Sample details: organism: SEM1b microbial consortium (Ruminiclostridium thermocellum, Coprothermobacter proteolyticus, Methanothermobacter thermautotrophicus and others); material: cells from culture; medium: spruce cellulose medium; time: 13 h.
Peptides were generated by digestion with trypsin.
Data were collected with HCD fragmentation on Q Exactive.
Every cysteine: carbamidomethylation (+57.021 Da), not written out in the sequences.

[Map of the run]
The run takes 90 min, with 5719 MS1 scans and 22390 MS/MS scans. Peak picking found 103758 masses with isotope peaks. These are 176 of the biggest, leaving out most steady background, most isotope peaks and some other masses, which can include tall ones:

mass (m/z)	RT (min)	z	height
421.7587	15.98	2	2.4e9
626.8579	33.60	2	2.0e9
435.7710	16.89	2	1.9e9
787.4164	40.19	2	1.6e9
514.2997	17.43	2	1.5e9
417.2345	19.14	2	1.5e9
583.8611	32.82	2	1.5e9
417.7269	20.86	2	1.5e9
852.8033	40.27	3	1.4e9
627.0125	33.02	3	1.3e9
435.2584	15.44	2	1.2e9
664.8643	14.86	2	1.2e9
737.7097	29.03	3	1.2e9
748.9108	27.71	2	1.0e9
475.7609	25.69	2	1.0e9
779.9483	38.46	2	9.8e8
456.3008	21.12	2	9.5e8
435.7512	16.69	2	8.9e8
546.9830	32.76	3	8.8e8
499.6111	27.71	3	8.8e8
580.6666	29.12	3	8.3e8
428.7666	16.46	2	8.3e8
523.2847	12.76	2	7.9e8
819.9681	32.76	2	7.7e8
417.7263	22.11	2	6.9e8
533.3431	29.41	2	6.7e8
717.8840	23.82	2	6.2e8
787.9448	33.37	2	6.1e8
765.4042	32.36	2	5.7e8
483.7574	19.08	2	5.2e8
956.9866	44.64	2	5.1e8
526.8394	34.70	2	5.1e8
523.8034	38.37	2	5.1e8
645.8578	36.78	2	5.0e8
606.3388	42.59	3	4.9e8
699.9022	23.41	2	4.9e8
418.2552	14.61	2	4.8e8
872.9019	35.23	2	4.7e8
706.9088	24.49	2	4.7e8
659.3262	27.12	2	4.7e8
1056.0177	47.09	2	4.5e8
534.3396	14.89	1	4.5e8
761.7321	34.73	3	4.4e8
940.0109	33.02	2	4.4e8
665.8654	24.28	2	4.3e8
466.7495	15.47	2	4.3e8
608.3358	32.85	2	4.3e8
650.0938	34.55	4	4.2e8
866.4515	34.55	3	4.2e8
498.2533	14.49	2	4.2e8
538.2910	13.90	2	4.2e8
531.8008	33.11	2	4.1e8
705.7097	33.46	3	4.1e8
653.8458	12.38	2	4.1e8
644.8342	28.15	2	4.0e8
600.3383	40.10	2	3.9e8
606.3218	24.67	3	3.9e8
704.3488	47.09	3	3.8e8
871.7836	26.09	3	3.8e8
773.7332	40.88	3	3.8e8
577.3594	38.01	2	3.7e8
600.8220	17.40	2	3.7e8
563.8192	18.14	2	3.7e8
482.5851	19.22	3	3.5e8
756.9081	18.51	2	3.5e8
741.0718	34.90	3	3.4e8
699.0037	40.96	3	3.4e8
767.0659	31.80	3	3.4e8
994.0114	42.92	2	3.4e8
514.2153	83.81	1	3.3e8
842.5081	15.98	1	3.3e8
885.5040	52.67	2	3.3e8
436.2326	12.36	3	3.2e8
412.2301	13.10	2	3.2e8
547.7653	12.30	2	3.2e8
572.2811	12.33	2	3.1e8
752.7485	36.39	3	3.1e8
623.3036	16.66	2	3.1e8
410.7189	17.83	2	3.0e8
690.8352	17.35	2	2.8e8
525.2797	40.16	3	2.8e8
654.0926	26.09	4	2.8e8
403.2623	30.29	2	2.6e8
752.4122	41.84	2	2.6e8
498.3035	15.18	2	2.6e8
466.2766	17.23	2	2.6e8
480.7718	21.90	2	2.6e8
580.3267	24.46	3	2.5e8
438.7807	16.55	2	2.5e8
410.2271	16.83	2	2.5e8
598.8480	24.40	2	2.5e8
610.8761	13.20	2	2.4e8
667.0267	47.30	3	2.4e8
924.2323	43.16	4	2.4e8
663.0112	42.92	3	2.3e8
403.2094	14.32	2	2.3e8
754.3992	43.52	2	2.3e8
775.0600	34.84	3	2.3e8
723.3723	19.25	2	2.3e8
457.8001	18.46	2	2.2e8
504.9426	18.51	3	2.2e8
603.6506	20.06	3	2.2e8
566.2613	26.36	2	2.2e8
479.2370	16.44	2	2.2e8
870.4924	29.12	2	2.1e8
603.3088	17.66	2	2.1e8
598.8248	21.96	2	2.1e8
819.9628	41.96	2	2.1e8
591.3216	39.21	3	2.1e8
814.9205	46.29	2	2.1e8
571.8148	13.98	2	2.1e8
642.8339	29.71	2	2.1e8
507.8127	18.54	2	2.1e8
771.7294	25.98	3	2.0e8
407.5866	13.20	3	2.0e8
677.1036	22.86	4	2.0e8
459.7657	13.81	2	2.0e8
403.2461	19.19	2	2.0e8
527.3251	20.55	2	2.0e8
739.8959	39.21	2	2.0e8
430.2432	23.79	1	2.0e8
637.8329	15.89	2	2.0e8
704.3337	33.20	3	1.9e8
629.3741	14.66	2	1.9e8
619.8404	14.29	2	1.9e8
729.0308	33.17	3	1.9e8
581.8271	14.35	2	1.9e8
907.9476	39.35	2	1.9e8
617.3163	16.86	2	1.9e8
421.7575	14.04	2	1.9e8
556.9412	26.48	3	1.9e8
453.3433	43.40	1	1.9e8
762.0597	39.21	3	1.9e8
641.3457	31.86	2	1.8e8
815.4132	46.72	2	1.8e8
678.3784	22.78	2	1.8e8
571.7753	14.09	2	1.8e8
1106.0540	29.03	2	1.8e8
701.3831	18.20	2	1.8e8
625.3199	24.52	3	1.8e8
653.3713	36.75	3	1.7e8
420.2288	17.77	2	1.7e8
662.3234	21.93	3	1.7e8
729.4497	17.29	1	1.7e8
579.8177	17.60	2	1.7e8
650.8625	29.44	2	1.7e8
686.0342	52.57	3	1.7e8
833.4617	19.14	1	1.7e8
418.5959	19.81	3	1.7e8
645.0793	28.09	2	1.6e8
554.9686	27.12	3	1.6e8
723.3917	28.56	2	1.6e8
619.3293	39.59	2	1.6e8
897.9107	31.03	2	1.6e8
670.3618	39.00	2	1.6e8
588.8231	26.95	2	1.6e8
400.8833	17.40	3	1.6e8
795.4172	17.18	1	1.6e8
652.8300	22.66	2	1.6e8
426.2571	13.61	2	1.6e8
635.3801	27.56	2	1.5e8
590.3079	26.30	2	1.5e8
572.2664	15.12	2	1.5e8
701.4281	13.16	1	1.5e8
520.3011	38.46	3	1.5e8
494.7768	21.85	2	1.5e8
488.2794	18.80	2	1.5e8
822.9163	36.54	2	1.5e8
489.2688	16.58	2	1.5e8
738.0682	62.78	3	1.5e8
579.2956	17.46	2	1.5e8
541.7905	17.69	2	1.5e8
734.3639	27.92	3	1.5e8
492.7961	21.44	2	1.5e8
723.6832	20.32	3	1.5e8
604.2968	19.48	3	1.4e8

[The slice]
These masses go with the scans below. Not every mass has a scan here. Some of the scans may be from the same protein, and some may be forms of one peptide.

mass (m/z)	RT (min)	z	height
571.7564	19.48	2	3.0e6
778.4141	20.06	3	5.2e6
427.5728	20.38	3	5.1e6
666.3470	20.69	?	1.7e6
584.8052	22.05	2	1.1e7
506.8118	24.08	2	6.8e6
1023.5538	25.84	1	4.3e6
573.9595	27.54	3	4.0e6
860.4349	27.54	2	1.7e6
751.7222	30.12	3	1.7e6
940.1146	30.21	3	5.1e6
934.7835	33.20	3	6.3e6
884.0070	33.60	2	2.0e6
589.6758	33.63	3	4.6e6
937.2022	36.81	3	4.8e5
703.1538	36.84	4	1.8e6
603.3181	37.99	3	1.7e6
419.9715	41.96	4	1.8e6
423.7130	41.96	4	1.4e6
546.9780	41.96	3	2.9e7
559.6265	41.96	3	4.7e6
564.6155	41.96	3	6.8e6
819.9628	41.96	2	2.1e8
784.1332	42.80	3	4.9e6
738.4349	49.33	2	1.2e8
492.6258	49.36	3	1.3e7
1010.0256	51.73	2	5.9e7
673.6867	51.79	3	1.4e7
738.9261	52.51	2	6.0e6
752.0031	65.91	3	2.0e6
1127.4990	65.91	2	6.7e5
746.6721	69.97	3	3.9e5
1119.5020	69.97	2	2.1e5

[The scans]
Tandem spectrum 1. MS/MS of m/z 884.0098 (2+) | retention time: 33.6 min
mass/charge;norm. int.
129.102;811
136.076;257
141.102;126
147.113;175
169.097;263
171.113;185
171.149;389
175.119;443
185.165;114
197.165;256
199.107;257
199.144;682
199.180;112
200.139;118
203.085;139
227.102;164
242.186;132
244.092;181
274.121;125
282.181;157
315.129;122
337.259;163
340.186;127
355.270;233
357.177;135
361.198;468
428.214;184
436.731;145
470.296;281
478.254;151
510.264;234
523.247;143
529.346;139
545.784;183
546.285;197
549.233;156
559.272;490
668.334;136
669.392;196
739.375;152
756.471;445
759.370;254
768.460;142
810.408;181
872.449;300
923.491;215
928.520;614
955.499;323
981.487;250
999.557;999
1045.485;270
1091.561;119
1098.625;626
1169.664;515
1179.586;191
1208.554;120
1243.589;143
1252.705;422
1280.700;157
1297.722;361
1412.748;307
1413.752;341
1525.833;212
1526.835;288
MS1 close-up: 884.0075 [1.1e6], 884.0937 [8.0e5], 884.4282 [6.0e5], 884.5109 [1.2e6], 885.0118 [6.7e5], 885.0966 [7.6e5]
Leading candidate: KLLDQAVAGDNIGALLR (prob. 0.99)
Protein: Elongation factor Tu (tuf, A3DJ00, Acetivibrio thermocellus)
Peak identities: 175.119: y1; 529.346: y5; 756.471: y7; 928.520: y9; 999.557: y10; 1098.625: y11; 1169.664: y12; 1297.722: y13; 1412.748: y14; 1525.833: y15; 242.186: b2; 355.270: b3; 470.296: b4; 669.392: b6; 768.460: b7; 1280.700: y13-NH3; 337.259: b3-H2O; 244.092: internal-AGD; 315.129: internal-DQA; 357.177: internal-LDQ; 428.214: internal-LDQA; 1413.752: y14 isotope; 1526.835: y15 isotope
Likely co-fragmented peptide: SM(ox)AKDPIIFAMANPTPEIM(ox)PDEAK (3+, m/z 883.76): 147.113: y1; 549.233: b5; 559.272: y5; 759.370: b7; 872.449: b8; 1045.485: y9; 1243.589: y11

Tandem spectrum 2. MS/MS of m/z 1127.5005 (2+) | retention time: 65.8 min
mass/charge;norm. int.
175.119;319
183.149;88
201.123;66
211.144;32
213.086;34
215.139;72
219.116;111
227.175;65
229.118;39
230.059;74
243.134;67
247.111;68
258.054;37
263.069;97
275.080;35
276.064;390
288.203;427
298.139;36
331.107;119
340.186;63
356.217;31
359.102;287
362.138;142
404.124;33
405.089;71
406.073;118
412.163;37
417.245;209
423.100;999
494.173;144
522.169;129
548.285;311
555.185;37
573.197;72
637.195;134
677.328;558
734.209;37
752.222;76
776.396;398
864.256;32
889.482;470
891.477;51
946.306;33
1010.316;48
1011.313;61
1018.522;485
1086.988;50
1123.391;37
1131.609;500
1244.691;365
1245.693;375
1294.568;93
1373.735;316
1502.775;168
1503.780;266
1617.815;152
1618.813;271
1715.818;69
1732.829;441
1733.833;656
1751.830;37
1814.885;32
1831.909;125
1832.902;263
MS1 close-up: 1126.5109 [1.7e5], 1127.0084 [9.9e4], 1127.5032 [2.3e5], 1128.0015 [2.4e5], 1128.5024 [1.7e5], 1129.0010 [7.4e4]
Leading candidate: CDM(ox)VDDEELLELVEMEIR (prob. 0.99)
Protein: Elongation factor Tu (tuf, A3DJ00, Acetivibrio thermocellus)
Peak identities: 175.119: y1; 288.203: y2; 417.245: y3; 548.285: y4; 677.328: y5; 776.396: y6; 889.482: y7; 1018.522: y8; 1131.609: y9; 1244.691: y10; 1373.735: y11; 1502.775: y12; 1617.815: y13; 1732.829: y14; 1831.909: y15; 276.064: b2; 423.100: b3; 522.169: b4; 637.195: b5; 752.222: b6; 1010.316: b8; 1123.391: b9; 1715.818: y14-NH3; 1814.885: y15-NH3; 258.054: b2-H2O; 359.102: b3-CH4SO; 405.089: b3-H2O; 573.197: b5-CH4SO; 734.209: b6-H2O; 946.306: b8-CH4SO; 494.173: a4; 201.123: internal-VE-CO; 215.139: internal-EL-CO; 219.116: internal-M(ox)V-CO; 227.175: internal-LL; 229.118: internal-VE; 243.134: internal-EL; 247.111: internal-M(ox)V; 263.069: internal-DM(ox); 356.217: internal-ELL; 362.138: internal-DM(ox)V; 1011.313: b8 isotope; 1245.693: y10 isotope; 1503.780: y12 isotope; 1618.813: y13 isotope; 1733.833: y14 isotope; 1832.902: y15 isotope

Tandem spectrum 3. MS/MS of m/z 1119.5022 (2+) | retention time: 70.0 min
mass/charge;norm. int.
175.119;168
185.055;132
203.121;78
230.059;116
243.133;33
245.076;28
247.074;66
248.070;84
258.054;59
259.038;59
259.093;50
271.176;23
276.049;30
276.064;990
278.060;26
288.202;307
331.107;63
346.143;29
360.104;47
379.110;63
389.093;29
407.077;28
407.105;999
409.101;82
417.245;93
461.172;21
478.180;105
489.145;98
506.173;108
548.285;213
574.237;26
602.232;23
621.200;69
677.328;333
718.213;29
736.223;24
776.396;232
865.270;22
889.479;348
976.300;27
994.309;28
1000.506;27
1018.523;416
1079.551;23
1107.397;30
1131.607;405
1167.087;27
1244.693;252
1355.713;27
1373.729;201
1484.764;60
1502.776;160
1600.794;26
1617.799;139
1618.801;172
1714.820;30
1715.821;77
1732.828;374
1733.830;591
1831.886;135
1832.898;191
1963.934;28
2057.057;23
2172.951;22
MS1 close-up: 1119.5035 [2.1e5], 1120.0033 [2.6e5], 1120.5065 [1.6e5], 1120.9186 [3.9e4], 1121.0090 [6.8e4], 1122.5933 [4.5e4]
Against scan 2, this peptide measures about 16.00 Da lighter. Recurring here: that scan's y8, y9, y10, y11, y12, y13, y14 and y15. Moved by the same mass: that scan's b3 to 407.105, b4 to 506.173, b5 to 621.200, b6 to 736.223, b8 to 994.309.
Leading candidate: CDMVDDEELLELVEMEIR (prob. 0.99)
Protein: Elongation factor Tu (tuf, A3DJ00, Acetivibrio thermocellus)
Peak identities: 175.119: y1; 288.202: y2; 417.245: y3; 548.285: y4; 677.328: y5; 776.396: y6; 889.479: y7; 1018.523: y8; 1131.607: y9; 1244.693: y10; 1373.729: y11; 1502.776: y12; 1617.799: y13; 1732.828: y14; 1831.886: y15; 276.064: b2; 407.105: b3; 506.173: b4; 621.200: b5; 736.223: b6; 865.270: b7; 994.309: b8; 1107.397: b9; 271.176: y2-NH3; 1000.506: y8-H2O; 1355.713: y11-H2O; 1484.764: y12-H2O; 1714.820: y14-H2O; 258.054: b2-H2O; 389.093: b3-H2O; 718.213: b6-H2O; 976.300: b8-H2O; 248.070: a2; 379.110: a3; 478.180: a4; 243.133: internal-EL; 245.076: internal-DE; 247.074: internal-DM; 259.093: internal-EE; 346.143: internal-DMV; 360.104: internal-DDE; 461.172: internal-DMVD; 489.145: internal-DDEE; 1618.801: y13 isotope; 1733.830: y14 isotope; 1832.898: y15 isotope

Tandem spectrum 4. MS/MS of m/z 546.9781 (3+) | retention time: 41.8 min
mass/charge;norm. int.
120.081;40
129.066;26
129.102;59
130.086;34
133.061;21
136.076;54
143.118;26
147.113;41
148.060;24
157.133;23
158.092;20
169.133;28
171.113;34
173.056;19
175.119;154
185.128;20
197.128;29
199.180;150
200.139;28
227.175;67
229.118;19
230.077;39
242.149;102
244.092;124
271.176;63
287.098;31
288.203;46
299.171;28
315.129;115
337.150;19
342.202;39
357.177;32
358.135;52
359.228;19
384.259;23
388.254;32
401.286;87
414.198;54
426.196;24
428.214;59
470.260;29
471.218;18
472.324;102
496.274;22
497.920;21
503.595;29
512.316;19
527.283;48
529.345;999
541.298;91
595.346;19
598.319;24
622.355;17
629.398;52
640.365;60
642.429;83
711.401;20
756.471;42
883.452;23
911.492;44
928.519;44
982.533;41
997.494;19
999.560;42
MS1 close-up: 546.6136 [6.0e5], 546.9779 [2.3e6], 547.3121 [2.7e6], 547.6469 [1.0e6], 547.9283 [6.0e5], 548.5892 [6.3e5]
Compared with scan 1, the neutral mass is about 128.09 Da lighter. Shared peaks include that scan's y1, y5, y7, y9 and y10. Shifted by that mass: scan 1's b3 to 227.175 (b2 here), b4 to 342.202 (b3 here), b6 to 541.298 (b5 here), b7 to 640.365 (b6 here).
Leading candidate: LLDQAVAGDNIGALLR (prob. 0.99)
Protein: Elongation factor Tu (tuf, A3DJ00, Acetivibrio thermocellus)
Peak identities: 175.119: y1; 288.203: y2; 401.286: y3; 472.324: y4; 529.345: y5; 642.429: y6; 756.471: y7; 928.519: y9; 999.560: y10; 227.175: b2; 342.202: b3; 470.260: b4; 541.298: b5; 640.365: b6; 711.401: b7; 883.452: b9; 997.494: b10; 158.092: y1-NH3; 271.176: y2-NH3; 384.259: y3-NH3; 512.316: y5-NH3; 911.492: y9-NH3; 982.533: y10-NH3; 622.355: b6-H2O; 199.180: a2; 129.066: internal-AG; 143.118: internal-AV-CO; 157.133: internal-AL-CO; 171.113: internal-AV; 173.056: internal-GD; 185.128: internal-AL; 229.118: internal-LD; 230.077: internal-DN; 242.149: internal-AVA; 244.092: internal-DQ; 287.098: internal-GDN; 299.171: internal-QAV; 315.129: internal-DQA; 357.177: internal-LDQ; 358.135: internal-AGDN; 414.198: internal-DQAV; 428.214: internal-LDQA

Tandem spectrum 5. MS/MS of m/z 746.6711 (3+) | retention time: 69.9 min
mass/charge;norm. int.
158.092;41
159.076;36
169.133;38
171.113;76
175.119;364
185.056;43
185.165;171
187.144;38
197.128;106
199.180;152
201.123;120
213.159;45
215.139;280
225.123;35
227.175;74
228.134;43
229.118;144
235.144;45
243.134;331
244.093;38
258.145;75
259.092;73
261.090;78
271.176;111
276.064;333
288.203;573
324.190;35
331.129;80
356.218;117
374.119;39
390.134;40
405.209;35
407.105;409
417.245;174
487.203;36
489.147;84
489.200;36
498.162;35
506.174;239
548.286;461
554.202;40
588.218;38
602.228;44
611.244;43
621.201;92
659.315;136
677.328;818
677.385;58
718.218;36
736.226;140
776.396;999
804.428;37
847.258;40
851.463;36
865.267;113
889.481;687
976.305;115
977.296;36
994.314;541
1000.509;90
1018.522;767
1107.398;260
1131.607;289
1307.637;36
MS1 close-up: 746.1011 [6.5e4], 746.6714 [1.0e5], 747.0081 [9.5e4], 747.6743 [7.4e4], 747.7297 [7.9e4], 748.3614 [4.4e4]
The same neutral mass as scan 3, in a different charge state and at about the same time. Recurring here: scan 3's y2, y3, y4, y5, y6, y7, y8 and y9.
Leading candidate: CDMVDDEELLELVEMEIR (prob. 0.99)
Protein: Elongation factor Tu (tuf, A3DJ00, Acetivibrio thermocellus)
Peak identities: 175.119: y1; 288.203: y2; 417.245: y3; 548.286: y4; 677.328: y5; 776.396: y6; 889.481: y7; 1018.522: y8; 1131.607: y9; 276.064: b2; 407.105: b3; 506.174: b4; 621.201: b5; 736.226: b6; 865.267: b7; 994.314: b8; 1107.398: b9; 158.092: y1-NH3; 271.176: y2-NH3; 659.315: y5-H2O; 1000.509: y8-H2O; 718.218: b6-H2O; 847.258: b7-H2O; 976.305: b8-H2O; 185.165: internal-LV-CO; 199.180: internal-LL-CO; 201.123: internal-VE-CO; 213.159: internal-LV; 215.139: internal-EL-CO; 225.123: internal-EL-H2O; 227.175: internal-LL; 229.118: internal-VE; 243.134: internal-EL; 259.092: internal-EE; 261.090: internal-EM; 356.218: internal-ELL; 374.119: internal-DEE; 390.134: internal-EME; 487.203: internal-DEEL; 489.147: internal-DDEE; 489.200: internal-VEME

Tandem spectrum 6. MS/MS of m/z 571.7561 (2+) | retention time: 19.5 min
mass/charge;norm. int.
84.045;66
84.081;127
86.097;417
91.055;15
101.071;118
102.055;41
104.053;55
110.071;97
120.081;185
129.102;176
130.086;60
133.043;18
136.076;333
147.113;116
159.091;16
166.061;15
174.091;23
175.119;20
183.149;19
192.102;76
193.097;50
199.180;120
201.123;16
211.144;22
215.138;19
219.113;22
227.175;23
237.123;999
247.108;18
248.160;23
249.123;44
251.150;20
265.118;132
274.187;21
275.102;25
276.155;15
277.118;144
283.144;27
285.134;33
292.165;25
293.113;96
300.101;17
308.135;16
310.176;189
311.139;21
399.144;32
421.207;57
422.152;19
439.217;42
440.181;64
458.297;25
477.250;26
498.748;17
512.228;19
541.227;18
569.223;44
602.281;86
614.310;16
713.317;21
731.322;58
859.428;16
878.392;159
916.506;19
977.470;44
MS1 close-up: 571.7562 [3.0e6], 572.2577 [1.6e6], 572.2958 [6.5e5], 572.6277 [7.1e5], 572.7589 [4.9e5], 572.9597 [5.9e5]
Leading candidate: TYFEYEYK (prob. 0.99)
Protein: Succinyl-diaminopimelate desuccinylase (COPRO5265_0246, B5Y767, Coprothermobacter proteolyticus)
Peak identities: 147.113: y1; 310.176: y2; 439.217: y3; 602.281: y4; 731.322: y5; 878.392: y6; 265.118: b2; 541.227: b4; 129.102: y1-H2O; 130.086: y1-NH3; 292.165: y2-H2O; 421.207: y3-H2O; 713.317: y5-H2O; 512.228: y7-H2O++; 247.108: b2-H2O; 237.123: a2; 249.123: internal-FE-CO; 275.102: internal-EY-H2O; 277.118: internal-FE; 283.144: internal-YF-CO; 293.113: internal-EY; 311.139: internal-YF; 422.152: internal-EYE; 440.181: internal-YFE; 569.223: internal-FEYE; 84.045: immonium E-H2O; 84.081: immonium K-NH3; 102.055: immonium E; 120.081: immonium F; 136.076: immonium Y

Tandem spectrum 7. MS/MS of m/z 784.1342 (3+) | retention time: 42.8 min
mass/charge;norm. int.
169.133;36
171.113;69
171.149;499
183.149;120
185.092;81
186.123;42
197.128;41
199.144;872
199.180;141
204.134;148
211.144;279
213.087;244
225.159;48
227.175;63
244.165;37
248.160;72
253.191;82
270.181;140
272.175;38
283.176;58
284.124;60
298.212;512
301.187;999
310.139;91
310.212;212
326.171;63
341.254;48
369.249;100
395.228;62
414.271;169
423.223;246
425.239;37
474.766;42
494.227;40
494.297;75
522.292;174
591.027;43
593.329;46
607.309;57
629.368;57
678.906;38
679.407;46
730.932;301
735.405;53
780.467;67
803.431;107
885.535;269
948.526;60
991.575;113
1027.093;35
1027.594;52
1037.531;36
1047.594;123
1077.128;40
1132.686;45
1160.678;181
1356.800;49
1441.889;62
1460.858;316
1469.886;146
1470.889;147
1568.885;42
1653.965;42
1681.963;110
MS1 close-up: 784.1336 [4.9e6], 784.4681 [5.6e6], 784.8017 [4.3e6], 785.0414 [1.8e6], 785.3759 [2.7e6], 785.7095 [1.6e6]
Leading candidate: VVVAPDPLVPEGRPNLLAVLPGK (prob. 0.90)
Protein: Succinyl-diaminopimelate desuccinylase (COPRO5265_0246, B5Y767, Coprothermobacter proteolyticus)
Peak identities: 204.134: y2; 301.187: y3; 414.271: y4; 1460.858: y14; 730.932: y14++; 780.467: y15++; 885.535: y17++; 991.575: y19++; 1027.093: y20++; 199.144: b2; 298.212: b3; 369.249: b4; 186.123: y2-H2O; 283.176: y3-H2O; 171.149: a2; 341.254: a4; 169.133: internal-VP-CO; 171.113: internal-VA; 183.149: internal-PL-CO; 185.092: internal-PD-CO; 197.128: internal-VP; 199.180: internal-LL-CO; 211.144: internal-PL; 213.087: internal-PD; 227.175: internal-LL; 270.181: internal-VVA; 284.124: internal-APD; 310.139: internal-PDP; 310.212: internal-PLV; 326.171: internal-DPL; 423.223: internal-PDPL; 425.239: internal-DPLV; 522.292: internal-PDPLV; 593.329: internal-PLVPEG; 1027.594: y20++ isotope

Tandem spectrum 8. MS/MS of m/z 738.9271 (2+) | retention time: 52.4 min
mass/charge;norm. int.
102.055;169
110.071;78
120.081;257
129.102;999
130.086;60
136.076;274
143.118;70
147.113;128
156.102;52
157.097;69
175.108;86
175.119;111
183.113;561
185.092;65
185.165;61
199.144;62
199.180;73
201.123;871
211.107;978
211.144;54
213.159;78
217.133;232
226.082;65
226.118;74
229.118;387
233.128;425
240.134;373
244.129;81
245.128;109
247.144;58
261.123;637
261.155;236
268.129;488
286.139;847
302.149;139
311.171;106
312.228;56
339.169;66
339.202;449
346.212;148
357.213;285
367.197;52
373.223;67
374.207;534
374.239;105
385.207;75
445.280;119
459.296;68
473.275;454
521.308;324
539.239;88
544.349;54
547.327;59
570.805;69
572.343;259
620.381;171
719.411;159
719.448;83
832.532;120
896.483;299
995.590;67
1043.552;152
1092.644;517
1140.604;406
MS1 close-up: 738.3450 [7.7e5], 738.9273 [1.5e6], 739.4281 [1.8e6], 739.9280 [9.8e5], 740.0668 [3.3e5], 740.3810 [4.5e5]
Leading candidate: Q(deam)VGVPYIVVFLNK (prob. 0.99)
Protein: Elongation factor Tu (tuf, A3DJ00, Acetivibrio thermocellus)
Peak identities: 147.113: y1; 261.155: y2; 374.239: y3; 521.308: y4; 620.381: y5; 719.448: y6; 832.532: y7; 995.590: y8; 1092.644: y9; 229.118: b2; 286.139: b3; 385.207: b4; 129.102: y1-H2O; 130.086: y1-NH3; 244.129: y2-NH3; 357.213: y3-NH3; 211.107: b2-H2O; 268.129: b3-H2O; 367.197: b4-H2O; 102.055: a1; 201.123: a2; 157.097: internal-VG; 185.165: internal-IV-CO; 199.144: internal-VV; 213.159: internal-IV; 233.128: internal-PY-CO; 247.144: internal-VF; 261.123: internal-PY; 312.228: internal-IVV; 346.212: internal-VVF; 374.207: internal-PYI; 459.296: internal-IVVF; 473.275: internal-VPYI; 572.343: internal-PYIVV; 719.411: internal-PYIVVF; 120.081: immonium F; 136.076: immonium Y

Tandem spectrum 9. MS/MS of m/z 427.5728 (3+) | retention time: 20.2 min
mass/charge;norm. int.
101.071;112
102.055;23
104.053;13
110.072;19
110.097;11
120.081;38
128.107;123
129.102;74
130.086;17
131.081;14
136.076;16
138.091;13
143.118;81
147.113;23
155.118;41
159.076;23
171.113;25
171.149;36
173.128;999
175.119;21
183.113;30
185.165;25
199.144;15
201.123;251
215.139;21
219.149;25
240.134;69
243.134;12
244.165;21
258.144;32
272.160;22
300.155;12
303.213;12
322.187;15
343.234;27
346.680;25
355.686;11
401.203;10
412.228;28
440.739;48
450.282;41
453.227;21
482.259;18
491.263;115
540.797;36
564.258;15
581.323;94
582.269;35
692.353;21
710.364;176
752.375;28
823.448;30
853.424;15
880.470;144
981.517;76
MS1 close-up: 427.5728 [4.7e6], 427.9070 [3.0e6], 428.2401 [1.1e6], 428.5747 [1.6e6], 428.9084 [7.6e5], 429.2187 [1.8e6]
Leading candidate: TVVTGIEMFRK (prob. 0.99)
Protein: Elongation factor Tu (tuf, A3DJ00, Acetivibrio thermocellus)
Peak identities: 147.113: y1; 303.213: y2; 450.282: y3; 581.323: y4; 710.364: y5; 355.686: y5++; 823.448: y6; 412.228: y6++; 880.470: y7; 440.739: y7++; 981.517: y8; 491.263: y8++; 540.797: y9++; 201.123: b2; 129.102: y1-H2O; 130.086: y1-NH3; 692.353: y5-H2O; 346.680: y5-H2O++; 482.259: y8-H2O++; 183.113: b2-H2O; 173.128: a2; 131.081: internal-TG-CO; 143.118: internal-GI-CO; 159.076: internal-TG; 171.113: internal-GI; 171.149: internal-VV-CO; 199.144: internal-VV; 215.139: internal-IE-CO; 240.134: internal-VTG-H2O; 243.134: internal-IE; 258.144: internal-VTG; 272.160: internal-TGI; 300.155: internal-GIE; 401.203: internal-TGIE; 564.258: internal-EMFR; 102.055: immonium E; 104.053: immonium M; 120.081: immonium F

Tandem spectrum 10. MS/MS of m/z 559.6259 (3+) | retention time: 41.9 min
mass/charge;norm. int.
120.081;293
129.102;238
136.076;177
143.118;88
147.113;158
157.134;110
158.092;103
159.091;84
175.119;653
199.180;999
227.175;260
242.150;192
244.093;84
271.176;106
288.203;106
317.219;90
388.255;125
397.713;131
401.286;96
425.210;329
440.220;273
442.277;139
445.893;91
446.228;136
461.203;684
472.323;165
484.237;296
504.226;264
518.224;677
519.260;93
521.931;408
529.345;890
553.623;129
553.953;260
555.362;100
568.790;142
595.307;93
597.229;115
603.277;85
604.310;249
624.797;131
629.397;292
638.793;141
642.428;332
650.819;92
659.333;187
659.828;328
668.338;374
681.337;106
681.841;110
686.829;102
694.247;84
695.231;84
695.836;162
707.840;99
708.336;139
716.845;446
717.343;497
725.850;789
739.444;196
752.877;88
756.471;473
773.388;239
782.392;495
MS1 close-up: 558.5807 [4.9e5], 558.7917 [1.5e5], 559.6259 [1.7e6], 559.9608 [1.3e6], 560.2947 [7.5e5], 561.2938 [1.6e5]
Relative to scan 4, this peptide measures about 37.94 Da heavier. The peaks in common include that scan's b2, y1, y2, y3, y4, y5, y6 and y7.
Leading candidate: LLDQAVAGDNIGALLR with a calcium ion in place of two protons (+37.947 Da) (unlocalised) (prob. 0.90)
Protein: Elongation factor Tu (tuf, A3DJ00, Acetivibrio thermocellus)
Peak identities: 175.119: y1; 288.203: y2; 401.286: y3; 472.323: y4; 529.345: y5; 642.428: y6; 756.471: y7; 519.260: y10++; 568.790: y11++; 604.310: y12++; 668.338: y13++; 445.893: y13+++; 725.850: y14++; 484.237: y14+++; 782.392: y15++; 521.931: y15+++; 227.175: b2; 158.092: y1-NH3; 271.176: y2-NH3; 739.444: y7-NH3; 595.307: y12-H2O++; 659.333: y13-H2O++; 659.828: y13-NH3++; 716.845: y14-H2O++; 717.343: y14-NH3++; 773.388: y15-H2O++; 199.180: a2; 553.623: precursor-H2O+++; 553.953: precursor-NH3+++; 242.150: internal-AVA; 244.093: internal-DQ; 446.228: y13+++ isotope

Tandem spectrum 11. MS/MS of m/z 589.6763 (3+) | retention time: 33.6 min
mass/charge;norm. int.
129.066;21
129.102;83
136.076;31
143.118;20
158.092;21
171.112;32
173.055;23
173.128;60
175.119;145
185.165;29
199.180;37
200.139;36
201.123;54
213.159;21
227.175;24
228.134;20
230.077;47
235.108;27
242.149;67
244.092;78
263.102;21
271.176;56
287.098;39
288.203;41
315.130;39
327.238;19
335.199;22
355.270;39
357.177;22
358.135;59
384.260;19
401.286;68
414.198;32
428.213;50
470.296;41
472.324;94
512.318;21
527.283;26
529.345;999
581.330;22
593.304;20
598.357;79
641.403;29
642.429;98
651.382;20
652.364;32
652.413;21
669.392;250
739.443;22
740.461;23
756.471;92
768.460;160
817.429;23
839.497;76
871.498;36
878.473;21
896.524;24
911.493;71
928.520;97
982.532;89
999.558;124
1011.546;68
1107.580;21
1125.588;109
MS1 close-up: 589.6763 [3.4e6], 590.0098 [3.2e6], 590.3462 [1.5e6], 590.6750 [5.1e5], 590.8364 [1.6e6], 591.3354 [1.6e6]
Same neutral mass as scan 1, at another charge and at about the same time. The peaks in common include that scan's b4, b6, b7, y1, y5, y7, y9 and y10.
Leading candidate: KLLDQAVAGDNIGALLR (prob. 0.99)
Protein: Elongation factor Tu (tuf, A3DJ00, Acetivibrio thermocellus)
Peak identities: 175.119: y1; 288.203: y2; 401.286: y3; 472.324: y4; 529.345: y5; 642.429: y6; 756.471: y7; 871.498: y8; 928.520: y9; 999.558: y10; 355.270: b3; 470.296: b4; 598.357: b5; 669.392: b6; 335.199: b6++; 768.460: b7; 839.497: b8; 896.524: b9; 1011.546: b10; 1125.588: b11; 158.092: y1-NH3; 271.176: y2-NH3; 384.260: y3-NH3; 512.318: y5-NH3; 739.443: y7-NH3; 911.493: y9-NH3; 982.532: y10-NH3; 581.330: b5-NH3; 651.382: b6-H2O; 652.364: b6-NH3; 1107.580: b11-H2O; 740.461: a7; 129.066: internal-AG; 143.118: internal-AV-CO; 171.112: internal-AV; 173.055: internal-GD; 199.180: internal-LL-CO; 200.139: internal-NI-CO; 227.175: internal-LL; 228.134: internal-NI; 230.077: internal-DN; 242.149: internal-AVA; 244.092: internal-DQ; 287.098: internal-GDN; 315.130: internal-DQA; 357.177: internal-LDQ; 358.135: internal-AGDN; 414.198: internal-DQAV; 428.213: internal-LDQA

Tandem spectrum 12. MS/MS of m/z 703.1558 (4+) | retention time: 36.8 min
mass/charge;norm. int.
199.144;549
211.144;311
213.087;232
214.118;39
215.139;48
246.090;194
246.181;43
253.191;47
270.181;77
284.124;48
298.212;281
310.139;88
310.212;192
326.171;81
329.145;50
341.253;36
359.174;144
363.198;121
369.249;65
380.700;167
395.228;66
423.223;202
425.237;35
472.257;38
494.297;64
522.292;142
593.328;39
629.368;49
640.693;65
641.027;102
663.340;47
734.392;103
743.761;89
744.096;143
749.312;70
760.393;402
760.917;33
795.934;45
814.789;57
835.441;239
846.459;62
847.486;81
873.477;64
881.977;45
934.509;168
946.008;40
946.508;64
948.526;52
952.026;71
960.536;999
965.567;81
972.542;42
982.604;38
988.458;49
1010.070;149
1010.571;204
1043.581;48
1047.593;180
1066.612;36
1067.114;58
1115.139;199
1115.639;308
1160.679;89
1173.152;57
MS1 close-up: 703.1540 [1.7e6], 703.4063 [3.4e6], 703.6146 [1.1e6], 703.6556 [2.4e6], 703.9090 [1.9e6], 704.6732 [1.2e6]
Against scan 7, this peptide measures about 459.21 Da heavier. The peaks in common include that scan's b2, b3 and b4. Moved by the same mass, divided by the ion's charge: that scan's y2 to 663.340 (y6 here), y3 to 760.393 (y7 here), y4 to 873.477 (y8 here), y14++ to 960.536 (y18++ here), y15++ to 1010.070 (y19++ here).
Leading candidate: VVVAPDPLVPEGRPNLLAVLPGKDTSR (prob. 0.99)
Protein: Succinyl-diaminopimelate desuccinylase (COPRO5265_0246, B5Y767, Coprothermobacter proteolyticus)
Peak identities: 363.198: y3; 663.340: y6; 760.393: y7; 380.700: y7++; 873.477: y8; 972.542: y9; 1043.581: y10; 522.292: y10++; 847.486: y16++; 960.536: y18++; 640.693: y18+++; 1010.070: y19++; 1066.612: y20++; 1115.139: y21++; 743.761: y21+++; 199.144: b2; 298.212: b3; 369.249: b4; 952.026: y18-NH3++; 341.253: a4; 211.144: internal-PL; 213.087: internal-PD; 270.181: internal-VVA; 284.124: internal-APD; 310.139: internal-PDP; 310.212: internal-PLV; 326.171: internal-DPL; 423.223: internal-PDPL; 425.237: internal-DPLV; 593.328: internal-PLVPEG; 641.027: y18+++ isotope; 744.096: y21+++ isotope; 1010.571: y19++ isotope; 1067.114: y20++ isotope; 1115.639: y21++ isotope

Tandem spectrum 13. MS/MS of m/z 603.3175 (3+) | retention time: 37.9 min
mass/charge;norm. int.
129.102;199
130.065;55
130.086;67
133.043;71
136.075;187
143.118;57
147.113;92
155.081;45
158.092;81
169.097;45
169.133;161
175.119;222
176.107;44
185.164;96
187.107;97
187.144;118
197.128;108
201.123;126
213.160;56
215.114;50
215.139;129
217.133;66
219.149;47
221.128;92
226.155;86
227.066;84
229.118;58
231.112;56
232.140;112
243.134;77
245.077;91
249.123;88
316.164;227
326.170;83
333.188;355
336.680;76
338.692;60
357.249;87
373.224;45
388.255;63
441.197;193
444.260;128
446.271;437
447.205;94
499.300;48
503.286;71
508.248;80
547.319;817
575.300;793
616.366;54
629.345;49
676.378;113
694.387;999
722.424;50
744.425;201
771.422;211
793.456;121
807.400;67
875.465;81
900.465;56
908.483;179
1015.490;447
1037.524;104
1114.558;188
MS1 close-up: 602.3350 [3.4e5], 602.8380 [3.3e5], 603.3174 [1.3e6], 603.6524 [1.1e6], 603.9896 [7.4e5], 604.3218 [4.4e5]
Leading candidate: KPFAMPVEDVFTITGR (prob. 0.99)
Protein: Elongation factor Tu (tuf, A3DJ00, Acetivibrio thermocellus)
Peak identities: 175.119: y1; 232.140: y2; 333.188: y3; 446.271: y4; 547.319: y5; 694.387: y6; 793.456: y7; 908.483: y8; 1037.524: y9; 226.155: b2; 373.224: b3; 444.260: b4; 575.300: b5; 336.680: b6++; 771.422: b7; 900.465: b8; 1015.490: b9; 508.248: b9++; 1114.558: b10; 158.092: y1-NH3; 215.114: y2-NH3; 316.164: y3-NH3; 676.378: y6-H2O; 338.692: y6-H2O++; 169.133: internal-PV-CO; 187.144: internal-TI-CO; 197.128: internal-PV; 201.123: internal-VE-CO; 215.139: internal-TI; 221.128: internal-FT-CO; 227.066: internal-ED-H2O; 229.118: internal-VE; 231.112: internal-FT-H2O; 245.077: internal-ED; 249.123: internal-FT; 326.170: internal-PVE; 441.197: internal-PVED; 447.205: internal-PFAM

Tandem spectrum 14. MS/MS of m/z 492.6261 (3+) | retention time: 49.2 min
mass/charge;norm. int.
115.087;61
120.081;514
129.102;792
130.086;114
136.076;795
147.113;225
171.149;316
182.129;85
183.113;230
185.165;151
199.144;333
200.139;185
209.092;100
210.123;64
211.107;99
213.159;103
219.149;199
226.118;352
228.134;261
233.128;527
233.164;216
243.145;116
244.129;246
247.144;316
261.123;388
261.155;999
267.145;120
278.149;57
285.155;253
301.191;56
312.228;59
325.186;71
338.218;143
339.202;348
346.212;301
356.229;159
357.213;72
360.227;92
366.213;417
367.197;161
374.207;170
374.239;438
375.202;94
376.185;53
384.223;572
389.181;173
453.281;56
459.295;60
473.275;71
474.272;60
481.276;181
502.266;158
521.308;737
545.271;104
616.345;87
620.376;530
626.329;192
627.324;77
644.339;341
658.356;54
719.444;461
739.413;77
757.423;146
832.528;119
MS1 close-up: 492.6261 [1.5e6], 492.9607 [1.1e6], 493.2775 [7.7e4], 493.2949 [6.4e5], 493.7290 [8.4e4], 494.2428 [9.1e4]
Relative to scan 8, the neutral mass is about 0.98 Da lighter. The peaks in common include that scan's y1, y2, y3, y4, y5, y6 and y7. Moved by the same mass: scan 8's b2 to 228.134, b3 to 285.155, b4 to 384.223.
Leading candidate: QVGVPYIVVFLNK (prob. 0.99)
Protein: Elongation factor Tu (tuf, A3DJ00, Acetivibrio thermocellus)
Peak identities: 147.113: y1; 261.155: y2; 374.239: y3; 521.308: y4; 620.376: y5; 719.444: y6; 360.227: y6++; 832.528: y7; 228.134: b2; 285.155: b3; 384.223: b4; 481.276: b5; 644.339: b6; 757.423: b7; 129.102: y1-H2O; 130.086: y1-NH3; 243.145: y2-H2O; 244.129: y2-NH3; 356.229: y3-H2O; 357.213: y3-NH3; 210.123: b2-H2O; 211.107: b2-NH3; 267.145: b3-H2O; 366.213: b4-H2O; 367.197: b4-NH3; 626.329: b6-H2O; 739.413: b7-H2O; 200.139: a2; 453.281: a5; 616.345: a6; 171.149: internal-VV-CO; 185.165: internal-IV-CO; 199.144: internal-VV; 213.159: internal-IV; 219.149: internal-VF-CO; 233.128: internal-PY-CO; 247.144: internal-VF; 261.123: internal-PY; 312.228: internal-IVV; 346.212: internal-VVF; 374.207: internal-PYI; 375.202: internal-FLN; 459.295: internal-IVVF; 473.275: internal-VPYI; 474.272: internal-VFLN; 120.081: immonium F; 136.076: immonium Y

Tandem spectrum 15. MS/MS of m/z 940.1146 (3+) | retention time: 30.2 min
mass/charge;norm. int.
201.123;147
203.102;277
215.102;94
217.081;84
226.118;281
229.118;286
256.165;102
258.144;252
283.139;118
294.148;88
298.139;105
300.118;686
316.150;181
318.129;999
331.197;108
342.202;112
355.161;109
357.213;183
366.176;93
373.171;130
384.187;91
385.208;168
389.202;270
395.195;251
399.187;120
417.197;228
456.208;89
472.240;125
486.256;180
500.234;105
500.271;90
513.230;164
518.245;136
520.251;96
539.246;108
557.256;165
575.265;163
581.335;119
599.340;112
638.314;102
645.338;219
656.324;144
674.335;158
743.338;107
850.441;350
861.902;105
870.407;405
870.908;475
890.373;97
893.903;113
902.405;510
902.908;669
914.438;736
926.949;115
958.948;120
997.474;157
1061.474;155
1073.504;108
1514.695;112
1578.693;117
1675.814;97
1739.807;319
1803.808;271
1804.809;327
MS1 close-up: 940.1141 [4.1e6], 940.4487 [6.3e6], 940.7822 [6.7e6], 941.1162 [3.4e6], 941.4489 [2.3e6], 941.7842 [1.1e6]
Leading candidate: TTDVTGVVELPQGTEMVM(ox)PGDHITM(ox)K (prob. 0.95)
Protein: Elongation factor Tu (tuf, A3DJ00, Acetivibrio thermocellus)
Peak identities: 294.148: y2; 395.195: y3; 645.338: y5; 914.438: y8; 1061.474: y9; 1578.693: y14; 1803.808: y16; 902.405: y16++; 958.948: y17++; 203.102: b2; 318.129: b3; 417.197: b4; 518.245: b5; 575.265: b6; 674.335: b7; 331.197: y3-CH4SO; 581.335: y5-CH4SO; 743.338: y6-NH3; 850.441: y8-CH4SO; 997.474: y9-CH4SO; 1514.695: y14-CH4SO; 1739.807: y16-CH4SO; 870.407: y16-CH4SO++; 926.949: y17-CH4SO++; 300.118: b3-H2O; 399.187: b4-H2O; 500.234: b5-H2O; 557.256: b6-H2O; 656.324: b7-H2O; 389.202: a4; 201.123: internal-VT; 215.102: internal-DV; 217.081: internal-TD; 226.118: internal-PQ; 229.118: internal-VE; 256.165: internal-GVV; 258.144: internal-VTG; 283.139: internal-PQG; 298.139: internal-TDV-H2O; 316.150: internal-TDV; 342.202: internal-VEL; 357.213: internal-VTGV; 366.176: internal-DHI; 373.171: internal-DVTG; 384.187: internal-PQGT; 385.208: internal-GVVE; 513.230: internal-PQGTE; 520.251: internal-PGDHI; 870.908: y16-CH4SO++ isotope; 902.908: y16++ isotope; 1804.809: y16 isotope

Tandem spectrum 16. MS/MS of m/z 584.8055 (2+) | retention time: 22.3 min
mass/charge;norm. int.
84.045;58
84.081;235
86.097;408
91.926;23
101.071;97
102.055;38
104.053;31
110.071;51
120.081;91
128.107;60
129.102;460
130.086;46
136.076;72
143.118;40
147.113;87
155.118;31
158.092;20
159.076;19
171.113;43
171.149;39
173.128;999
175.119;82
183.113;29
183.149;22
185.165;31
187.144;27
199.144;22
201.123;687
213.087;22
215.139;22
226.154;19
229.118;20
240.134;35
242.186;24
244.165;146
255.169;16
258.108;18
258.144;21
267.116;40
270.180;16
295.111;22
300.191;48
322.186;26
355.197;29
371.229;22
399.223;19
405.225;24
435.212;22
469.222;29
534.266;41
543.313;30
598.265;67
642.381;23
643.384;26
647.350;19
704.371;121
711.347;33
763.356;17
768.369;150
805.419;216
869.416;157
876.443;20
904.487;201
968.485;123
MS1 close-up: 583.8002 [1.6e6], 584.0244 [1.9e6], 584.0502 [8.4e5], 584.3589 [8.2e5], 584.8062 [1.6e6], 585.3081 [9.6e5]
Against scan 9, this peptide measures about 112.10 Da lighter. Shared peaks include that scan's b2. Shifted by that mass: that scan's y4 to 469.222 (y3 here), y5 to 598.265 (y4 here), y6 to 711.347 (y5 here), y7 to 768.369 (y6 here), y8 to 869.416 (y7 here).
Leading candidate: TVVTGIEM(ox)FR (prob. 0.99)
Protein: Elongation factor Tu (tuf, A3DJ00, Acetivibrio thermocellus)
Peak identities: 175.119: y1; 322.186: y2; 469.222: y3; 598.265: y4; 711.347: y5; 768.369: y6; 869.416: y7; 435.212: y7++; 968.485: y8; 201.123: b2; 300.191: b3; 158.092: y1-NH3; 405.225: y3-CH4SO; 534.266: y4-CH4SO; 647.350: y5-CH4SO; 704.371: y6-CH4SO; 805.419: y7-CH4SO; 904.487: y8-CH4SO; 183.113: b2-H2O; 173.128: a2; 143.118: internal-GI-CO; 159.076: internal-TG; 171.113: internal-GI; 171.149: internal-VV-CO; 199.144: internal-VV; 240.134: internal-VTG-H2O; 258.144: internal-VTG; 267.116: internal-M(ox)F-CO; 295.111: internal-M(ox)F; 371.229: internal-VTGI; 84.045: immonium E-H2O; 86.097: immonium L/I; 102.055: immonium E; 104.053: immonium M; 120.081: immonium F

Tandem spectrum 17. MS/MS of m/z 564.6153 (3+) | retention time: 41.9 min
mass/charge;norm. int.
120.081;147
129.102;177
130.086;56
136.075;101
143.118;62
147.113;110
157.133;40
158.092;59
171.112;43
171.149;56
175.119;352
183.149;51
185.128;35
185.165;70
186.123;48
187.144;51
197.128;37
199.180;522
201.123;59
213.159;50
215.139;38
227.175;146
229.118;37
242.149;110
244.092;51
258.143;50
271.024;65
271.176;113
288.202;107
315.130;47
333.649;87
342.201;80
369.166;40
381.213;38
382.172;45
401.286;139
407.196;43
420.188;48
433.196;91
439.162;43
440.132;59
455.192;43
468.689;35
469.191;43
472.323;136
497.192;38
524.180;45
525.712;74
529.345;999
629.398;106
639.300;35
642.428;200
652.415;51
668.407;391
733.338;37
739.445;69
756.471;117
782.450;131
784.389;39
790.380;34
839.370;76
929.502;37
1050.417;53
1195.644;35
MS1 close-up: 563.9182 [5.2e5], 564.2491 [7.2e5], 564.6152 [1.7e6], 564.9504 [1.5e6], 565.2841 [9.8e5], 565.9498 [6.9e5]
Relative to scan 4, this peptide measures about 52.91 Da heavier. Shared peaks include scan 4's b2, y1, y2, y3, y4, y5, y6 and y7.
Leading candidate: LLDQAVAGDNIGALLR, carrying an iron(III) ion in place of three protons (+52.911 Da) at an undetermined site (prob. 0.90)
Protein: Elongation factor Tu (tuf, A3DJ00, Acetivibrio thermocellus)
Peak identities: 175.119: y1; 288.202: y2; 401.286: y3; 472.323: y4; 529.345: y5; 642.428: y6; 756.471: y7; 733.338: y14++; 227.175: b2; 158.092: y1-NH3; 271.176: y2-NH3; 739.445: y7-NH3; 199.180: a2; 143.118: internal-AV-CO; 157.133: internal-AL-CO; 171.112: internal-AV; 185.128: internal-AL; 242.149: internal-AVA; 244.092: internal-AGD

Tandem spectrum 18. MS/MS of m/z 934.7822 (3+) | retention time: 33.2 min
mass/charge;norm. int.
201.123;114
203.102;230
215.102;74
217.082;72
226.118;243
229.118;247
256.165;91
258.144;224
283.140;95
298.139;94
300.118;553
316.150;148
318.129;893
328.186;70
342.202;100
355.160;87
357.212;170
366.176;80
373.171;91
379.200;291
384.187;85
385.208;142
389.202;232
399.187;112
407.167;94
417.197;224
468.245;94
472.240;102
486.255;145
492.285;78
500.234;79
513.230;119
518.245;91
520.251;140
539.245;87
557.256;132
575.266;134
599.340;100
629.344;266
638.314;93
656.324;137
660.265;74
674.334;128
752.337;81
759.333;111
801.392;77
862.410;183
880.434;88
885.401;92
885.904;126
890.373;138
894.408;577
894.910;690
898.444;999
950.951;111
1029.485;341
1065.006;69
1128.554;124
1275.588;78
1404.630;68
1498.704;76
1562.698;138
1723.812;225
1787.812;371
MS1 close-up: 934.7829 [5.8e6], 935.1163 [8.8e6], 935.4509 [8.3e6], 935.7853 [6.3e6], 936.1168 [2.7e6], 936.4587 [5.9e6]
Against scan 15, the neutral mass is about 16.00 Da lighter. Recurring here: scan 15's b2, b3, b4, b5, b6 and b7. Shifted by that mass: that scan's y3 to 379.200, y5 to 629.344, y8 to 898.444, y14 to 1562.698, y16 to 1787.812.
Leading candidate: TTDVTGVVELPQGTEM(ox)VMPGDHITMK (prob. 0.99)
Protein: Elongation factor Tu (tuf, A3DJ00, Acetivibrio thermocellus)
Peak identities: 379.200: y3; 492.285: y4; 629.344: y5; 801.392: y7; 898.444: y8; 1029.485: y9; 1128.554: y10; 1275.588: y11; 1404.630: y12; 1562.698: y14; 1787.812: y16; 894.408: y16++; 950.951: y17++; 1065.006: y19++; 203.102: b2; 318.129: b3; 417.197: b4; 518.245: b5; 575.266: b6; 674.334: b7; 880.434: y8-H2O; 1498.704: y14-CH4SO; 1723.812: y16-CH4SO; 862.410: y16-CH4SO++; 885.401: y16-H2O++; 885.904: y16-NH3++; 300.118: b3-H2O; 399.187: b4-H2O; 500.234: b5-H2O; 557.256: b6-H2O; 656.324: b7-H2O; 389.202: a4; 201.123: internal-VT; 215.102: internal-DV; 217.082: internal-TD; 226.118: internal-PQ; 229.118: internal-VE; 256.165: internal-GVV; 258.144: internal-VTG; 283.140: internal-PQG; 298.139: internal-TDV-H2O; 316.150: internal-TDV; 328.186: internal-VVE; 342.202: internal-VEL; 357.212: internal-VTGV; 366.176: internal-DHI; 373.171: internal-DVTG; 384.187: internal-PQGT; 385.208: internal-GVVE; 407.167: internal-PGDH; 468.245: internal-ELPQ; 513.230: internal-PQGTE; 520.251: internal-PGDHI; 660.265: internal-PQGTEM(ox); 894.910: y16++ isotope

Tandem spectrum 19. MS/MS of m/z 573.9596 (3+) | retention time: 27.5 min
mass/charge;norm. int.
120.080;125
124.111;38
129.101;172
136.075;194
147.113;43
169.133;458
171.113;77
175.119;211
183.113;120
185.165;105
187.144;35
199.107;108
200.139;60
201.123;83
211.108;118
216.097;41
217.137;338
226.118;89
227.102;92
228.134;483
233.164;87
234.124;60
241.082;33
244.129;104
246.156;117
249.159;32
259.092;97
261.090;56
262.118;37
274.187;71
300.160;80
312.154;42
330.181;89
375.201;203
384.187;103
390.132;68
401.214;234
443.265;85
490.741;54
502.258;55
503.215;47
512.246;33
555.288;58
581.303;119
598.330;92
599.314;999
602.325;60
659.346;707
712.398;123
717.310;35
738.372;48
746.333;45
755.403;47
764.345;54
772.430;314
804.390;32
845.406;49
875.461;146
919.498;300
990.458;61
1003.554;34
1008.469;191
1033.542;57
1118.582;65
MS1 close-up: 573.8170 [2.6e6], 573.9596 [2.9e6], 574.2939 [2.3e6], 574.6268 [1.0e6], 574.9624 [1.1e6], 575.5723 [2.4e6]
Leading candidate: LMEEVDKYIPTPQ(deam)R (prob. 0.95)
Protein: Elongation factor Tu (tuf, A3DJ00, Acetivibrio thermocellus)
Peak identities: 175.119: y1; 401.214: y3; 502.258: y4; 599.314: y5; 300.160: y5++; 712.398: y6; 875.461: y7; 1003.554: y8; 1118.582: y9; 738.372: y12++; 503.215: b4; 717.310: b6; 845.406: b7; 1008.469: b8; 384.187: y3-NH3; 581.303: y5-H2O; 990.458: b8-H2O; 217.137: a2; 390.132: internal-MEE; 136.075: immonium Y

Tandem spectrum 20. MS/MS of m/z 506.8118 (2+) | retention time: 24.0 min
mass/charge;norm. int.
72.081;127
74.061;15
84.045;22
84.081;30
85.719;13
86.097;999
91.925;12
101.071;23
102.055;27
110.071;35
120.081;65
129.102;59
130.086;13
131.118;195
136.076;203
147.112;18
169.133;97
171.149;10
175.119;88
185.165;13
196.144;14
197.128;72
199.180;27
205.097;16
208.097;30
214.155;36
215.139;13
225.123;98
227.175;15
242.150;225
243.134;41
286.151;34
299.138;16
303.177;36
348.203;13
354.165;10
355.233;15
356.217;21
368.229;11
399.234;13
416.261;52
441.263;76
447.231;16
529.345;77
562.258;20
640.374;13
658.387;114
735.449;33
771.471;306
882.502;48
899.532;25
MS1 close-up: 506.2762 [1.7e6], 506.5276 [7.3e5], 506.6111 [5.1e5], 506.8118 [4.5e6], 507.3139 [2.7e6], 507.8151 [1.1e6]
Leading candidate: IQLEIIQR (prob. 0.99)
Protein: Succinyl-diaminopimelate desuccinylase (COPRO5265_0246, B5Y767, Coprothermobacter proteolyticus)
Peak identities: 175.119: y1; 303.177: y2; 416.261: y3; 529.345: y4; 658.387: y5; 771.471: y6; 899.532: y7; 242.150: b2; 355.233: b3; 286.151: y2-NH3; 399.234: y3-NH3; 640.374: y5-H2O; 882.502: y7-NH3; 441.263: y7-H2O++; 225.123: b2-NH3; 214.155: a2; 199.180: internal-II-CO; 215.139: internal-LE-CO; 227.175: internal-II; 243.134: internal-LE; 356.217: internal-LEI; 84.045: immonium E-H2O; 86.097: immonium L/I; 101.071: immonium Q; 102.055: immonium E

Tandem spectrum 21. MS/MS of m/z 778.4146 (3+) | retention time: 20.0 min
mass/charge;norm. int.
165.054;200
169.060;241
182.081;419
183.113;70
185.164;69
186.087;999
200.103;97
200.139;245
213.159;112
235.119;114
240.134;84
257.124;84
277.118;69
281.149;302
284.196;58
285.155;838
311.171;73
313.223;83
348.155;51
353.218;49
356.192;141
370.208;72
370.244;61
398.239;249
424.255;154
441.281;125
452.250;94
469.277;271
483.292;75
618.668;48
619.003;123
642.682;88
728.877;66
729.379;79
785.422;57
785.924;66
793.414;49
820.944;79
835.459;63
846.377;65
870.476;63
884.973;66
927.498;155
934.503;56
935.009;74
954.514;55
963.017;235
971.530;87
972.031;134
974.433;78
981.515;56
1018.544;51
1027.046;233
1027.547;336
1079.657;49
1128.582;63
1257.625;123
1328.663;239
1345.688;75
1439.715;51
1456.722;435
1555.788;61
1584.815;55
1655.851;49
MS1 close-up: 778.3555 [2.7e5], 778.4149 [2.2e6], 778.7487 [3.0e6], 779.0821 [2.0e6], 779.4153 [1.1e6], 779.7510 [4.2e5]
Leading candidate: GQVLAKPGSIKPHTYFEAQVY (prob. 0.90)
Protein: Elongation factor Tu (tuf, A3DJ00, Acetivibrio thermocellus)
Peak identities: 182.081: y1; 281.149: y2; 186.087: b2; 285.155: b3; 398.239: b4; 469.277: b5; 1079.657: b11; 927.498: b17++; 963.017: b18++; 1027.046: b19++; 169.060: b2-NH3; 452.250: b5-NH3; 370.244: a4; 441.281: a5; 185.164: internal-VL-CO; 200.103: internal-AQ; 200.139: internal-AK; 213.159: internal-VL; 235.119: internal-PH; 277.118: internal-FE; 284.196: internal-VLA; 313.223: internal-LAK; 348.155: internal-FEA; 370.208: internal-KPGS; 483.292: internal-PGSIK; 1027.547: b19++ isotope

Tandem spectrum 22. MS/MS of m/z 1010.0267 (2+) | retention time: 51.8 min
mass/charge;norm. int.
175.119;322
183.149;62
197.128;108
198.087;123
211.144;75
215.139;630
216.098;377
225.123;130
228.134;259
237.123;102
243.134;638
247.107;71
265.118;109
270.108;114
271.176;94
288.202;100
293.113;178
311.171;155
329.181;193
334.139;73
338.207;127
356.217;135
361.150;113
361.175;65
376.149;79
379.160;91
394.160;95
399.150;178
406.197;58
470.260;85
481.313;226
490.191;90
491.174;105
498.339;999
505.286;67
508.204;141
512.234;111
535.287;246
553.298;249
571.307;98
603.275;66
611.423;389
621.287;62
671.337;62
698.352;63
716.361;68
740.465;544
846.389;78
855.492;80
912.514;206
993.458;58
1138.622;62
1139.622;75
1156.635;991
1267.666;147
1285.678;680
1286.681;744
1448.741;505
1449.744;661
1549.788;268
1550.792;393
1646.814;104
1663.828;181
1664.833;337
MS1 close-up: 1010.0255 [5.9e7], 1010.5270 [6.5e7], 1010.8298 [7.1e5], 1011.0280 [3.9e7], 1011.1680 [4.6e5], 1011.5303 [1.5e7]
Leading candidate: ELLNTYEFPGDEIPIIR (prob. 0.99)
Protein: Elongation factor Tu (tuf, A3DJ00, Acetivibrio thermocellus)
Peak identities: 175.119: y1; 288.202: y2; 498.339: y4; 611.423: y5; 740.465: y6; 855.492: y7; 912.514: y8; 505.286: y9++; 1156.635: y10; 1285.678: y11; 1448.741: y12; 1549.788: y13; 1663.828: y14; 243.134: b2; 356.217: b3; 470.260: b4; 571.307: b5; 271.176: y2-NH3; 481.313: y4-NH3; 1138.622: y10-H2O; 1267.666: y11-H2O; 1646.814: y14-NH3; 225.123: b2-H2O; 338.207: b3-H2O; 553.298: b5-H2O; 716.361: b6-H2O; 846.389: b7-NH3; 993.458: b8-NH3; 215.139: a2; 183.149: internal-IP-CO; 198.087: internal-NT-H2O; 211.144: internal-IP; 216.098: internal-NT; 228.134: internal-LN; 237.123: internal-TY-CO; 247.107: internal-TY-H2O; 265.118: internal-TY; 270.108: internal-PGD; 293.113: internal-YE; 311.171: internal-LNT-H2O; 329.181: internal-LNT; 361.150: internal-NTY-H2O; 376.149: internal-TYE-H2O; 379.160: internal-NTY; 394.160: internal-TYE; 399.150: internal-PGDE; 508.204: internal-NTYE; 512.234: internal-PGDEI; 1139.622: y10-H2O isotope; 1286.681: y11 isotope; 1449.744: y12 isotope; 1550.792: y13 isotope; 1664.833: y14 isotope

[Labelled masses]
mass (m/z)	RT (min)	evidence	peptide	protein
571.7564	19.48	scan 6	TYFEYEYK	Succinyl-diaminopimelate desuccinylase (B5Y767)
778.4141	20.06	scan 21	GQVLAKPGSIKPHTYFEAQVY	tuf
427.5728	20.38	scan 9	TVVTGIEMFRK	tuf
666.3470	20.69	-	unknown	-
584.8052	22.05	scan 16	TVVTGIEM(ox)FR	tuf
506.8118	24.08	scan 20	IQLEIIQR	Succinyl-diaminopimelate desuccinylase (B5Y767)
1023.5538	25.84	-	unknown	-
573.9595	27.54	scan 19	LMEEVDKYIPTPQ(deam)R	tuf
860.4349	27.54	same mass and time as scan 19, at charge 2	LMEEVDKYIPTPQ(deam)R	tuf
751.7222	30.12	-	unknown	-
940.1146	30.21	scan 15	TTDVTGVVELPQGTEMVM(ox)PGDHITM(ox)K	tuf
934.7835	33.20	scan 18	TTDVTGVVELPQGTEM(ox)VMPGDHITMK	tuf
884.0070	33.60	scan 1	KLLDQAVAGDNIGALLR	tuf
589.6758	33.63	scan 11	KLLDQAVAGDNIGALLR	tuf
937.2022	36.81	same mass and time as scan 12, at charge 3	VVVAPDPLVPEGRPNLLAVLPGKDTSR	Succinyl-diaminopimelate desuccinylase (B5Y767)
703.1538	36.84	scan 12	VVVAPDPLVPEGRPNLLAVLPGKDTSR	Succinyl-diaminopimelate desuccinylase (B5Y767)
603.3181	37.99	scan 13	KPFAMPVEDVFTITGR	tuf
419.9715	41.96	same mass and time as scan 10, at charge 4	LLDQAVAGDNIGALLR + a calcium ion in place of two protons (+37.947 Da) (site open)	tuf
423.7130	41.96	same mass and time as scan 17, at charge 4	LLDQAVAGDNIGALLR with an iron(III) ion in place of three protons (+52.911 Da) (unlocalised)	tuf
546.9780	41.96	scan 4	LLDQAVAGDNIGALLR	tuf
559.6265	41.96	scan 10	LLDQAVAGDNIGALLR with a calcium ion in place of two protons (+37.947 Da); the site is not settled	tuf
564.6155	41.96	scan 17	LLDQAVAGDNIGALLR plus an iron(III) ion in place of three protons (+52.911 Da), site not determined	tuf
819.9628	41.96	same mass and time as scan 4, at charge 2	LLDQAVAGDNIGALLR	tuf
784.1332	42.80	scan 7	VVVAPDPLVPEGRPNLLAVLPGK	Succinyl-diaminopimelate desuccinylase (B5Y767)
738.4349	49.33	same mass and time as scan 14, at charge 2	QVGVPYIVVFLNK	tuf
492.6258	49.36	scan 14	QVGVPYIVVFLNK	tuf
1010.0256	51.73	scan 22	ELLNTYEFPGDEIPIIR	tuf
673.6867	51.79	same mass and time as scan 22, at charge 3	ELLNTYEFPGDEIPIIR	tuf
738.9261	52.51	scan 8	Q(deam)VGVPYIVVFLNK	tuf
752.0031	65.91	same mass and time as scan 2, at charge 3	CDM(ox)VDDEELLELVEMEIR	tuf
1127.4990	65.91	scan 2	CDM(ox)VDDEELLELVEMEIR	tuf
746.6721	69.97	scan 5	CDMVDDEELLELVEMEIR	tuf
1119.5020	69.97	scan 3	CDMVDDEELLELVEMEIR	tuf

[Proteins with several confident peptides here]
- Scans 1, 2, 3, 4, 5, 8, 9, 10, 11, 13, 14, 15, 16, 17, 18, 19, 21 and 22: 11 peptides of Elongation factor Tu (tuf, A3DJ00, Acetivibrio thermocellus). These scans cover residues 125-172, 197-210, 214-229, 260-286, 296-316 and 341-366 of its 400 residues.
- Scans 6, 7, 12 and 20: 4 peptides of Succinyl-diaminopimelate desuccinylase (COPRO5265_0246, B5Y767, Coprothermobacter proteolyticus). These scans cover residues 58-84, 302-309 and 312-319 of its 406 residues.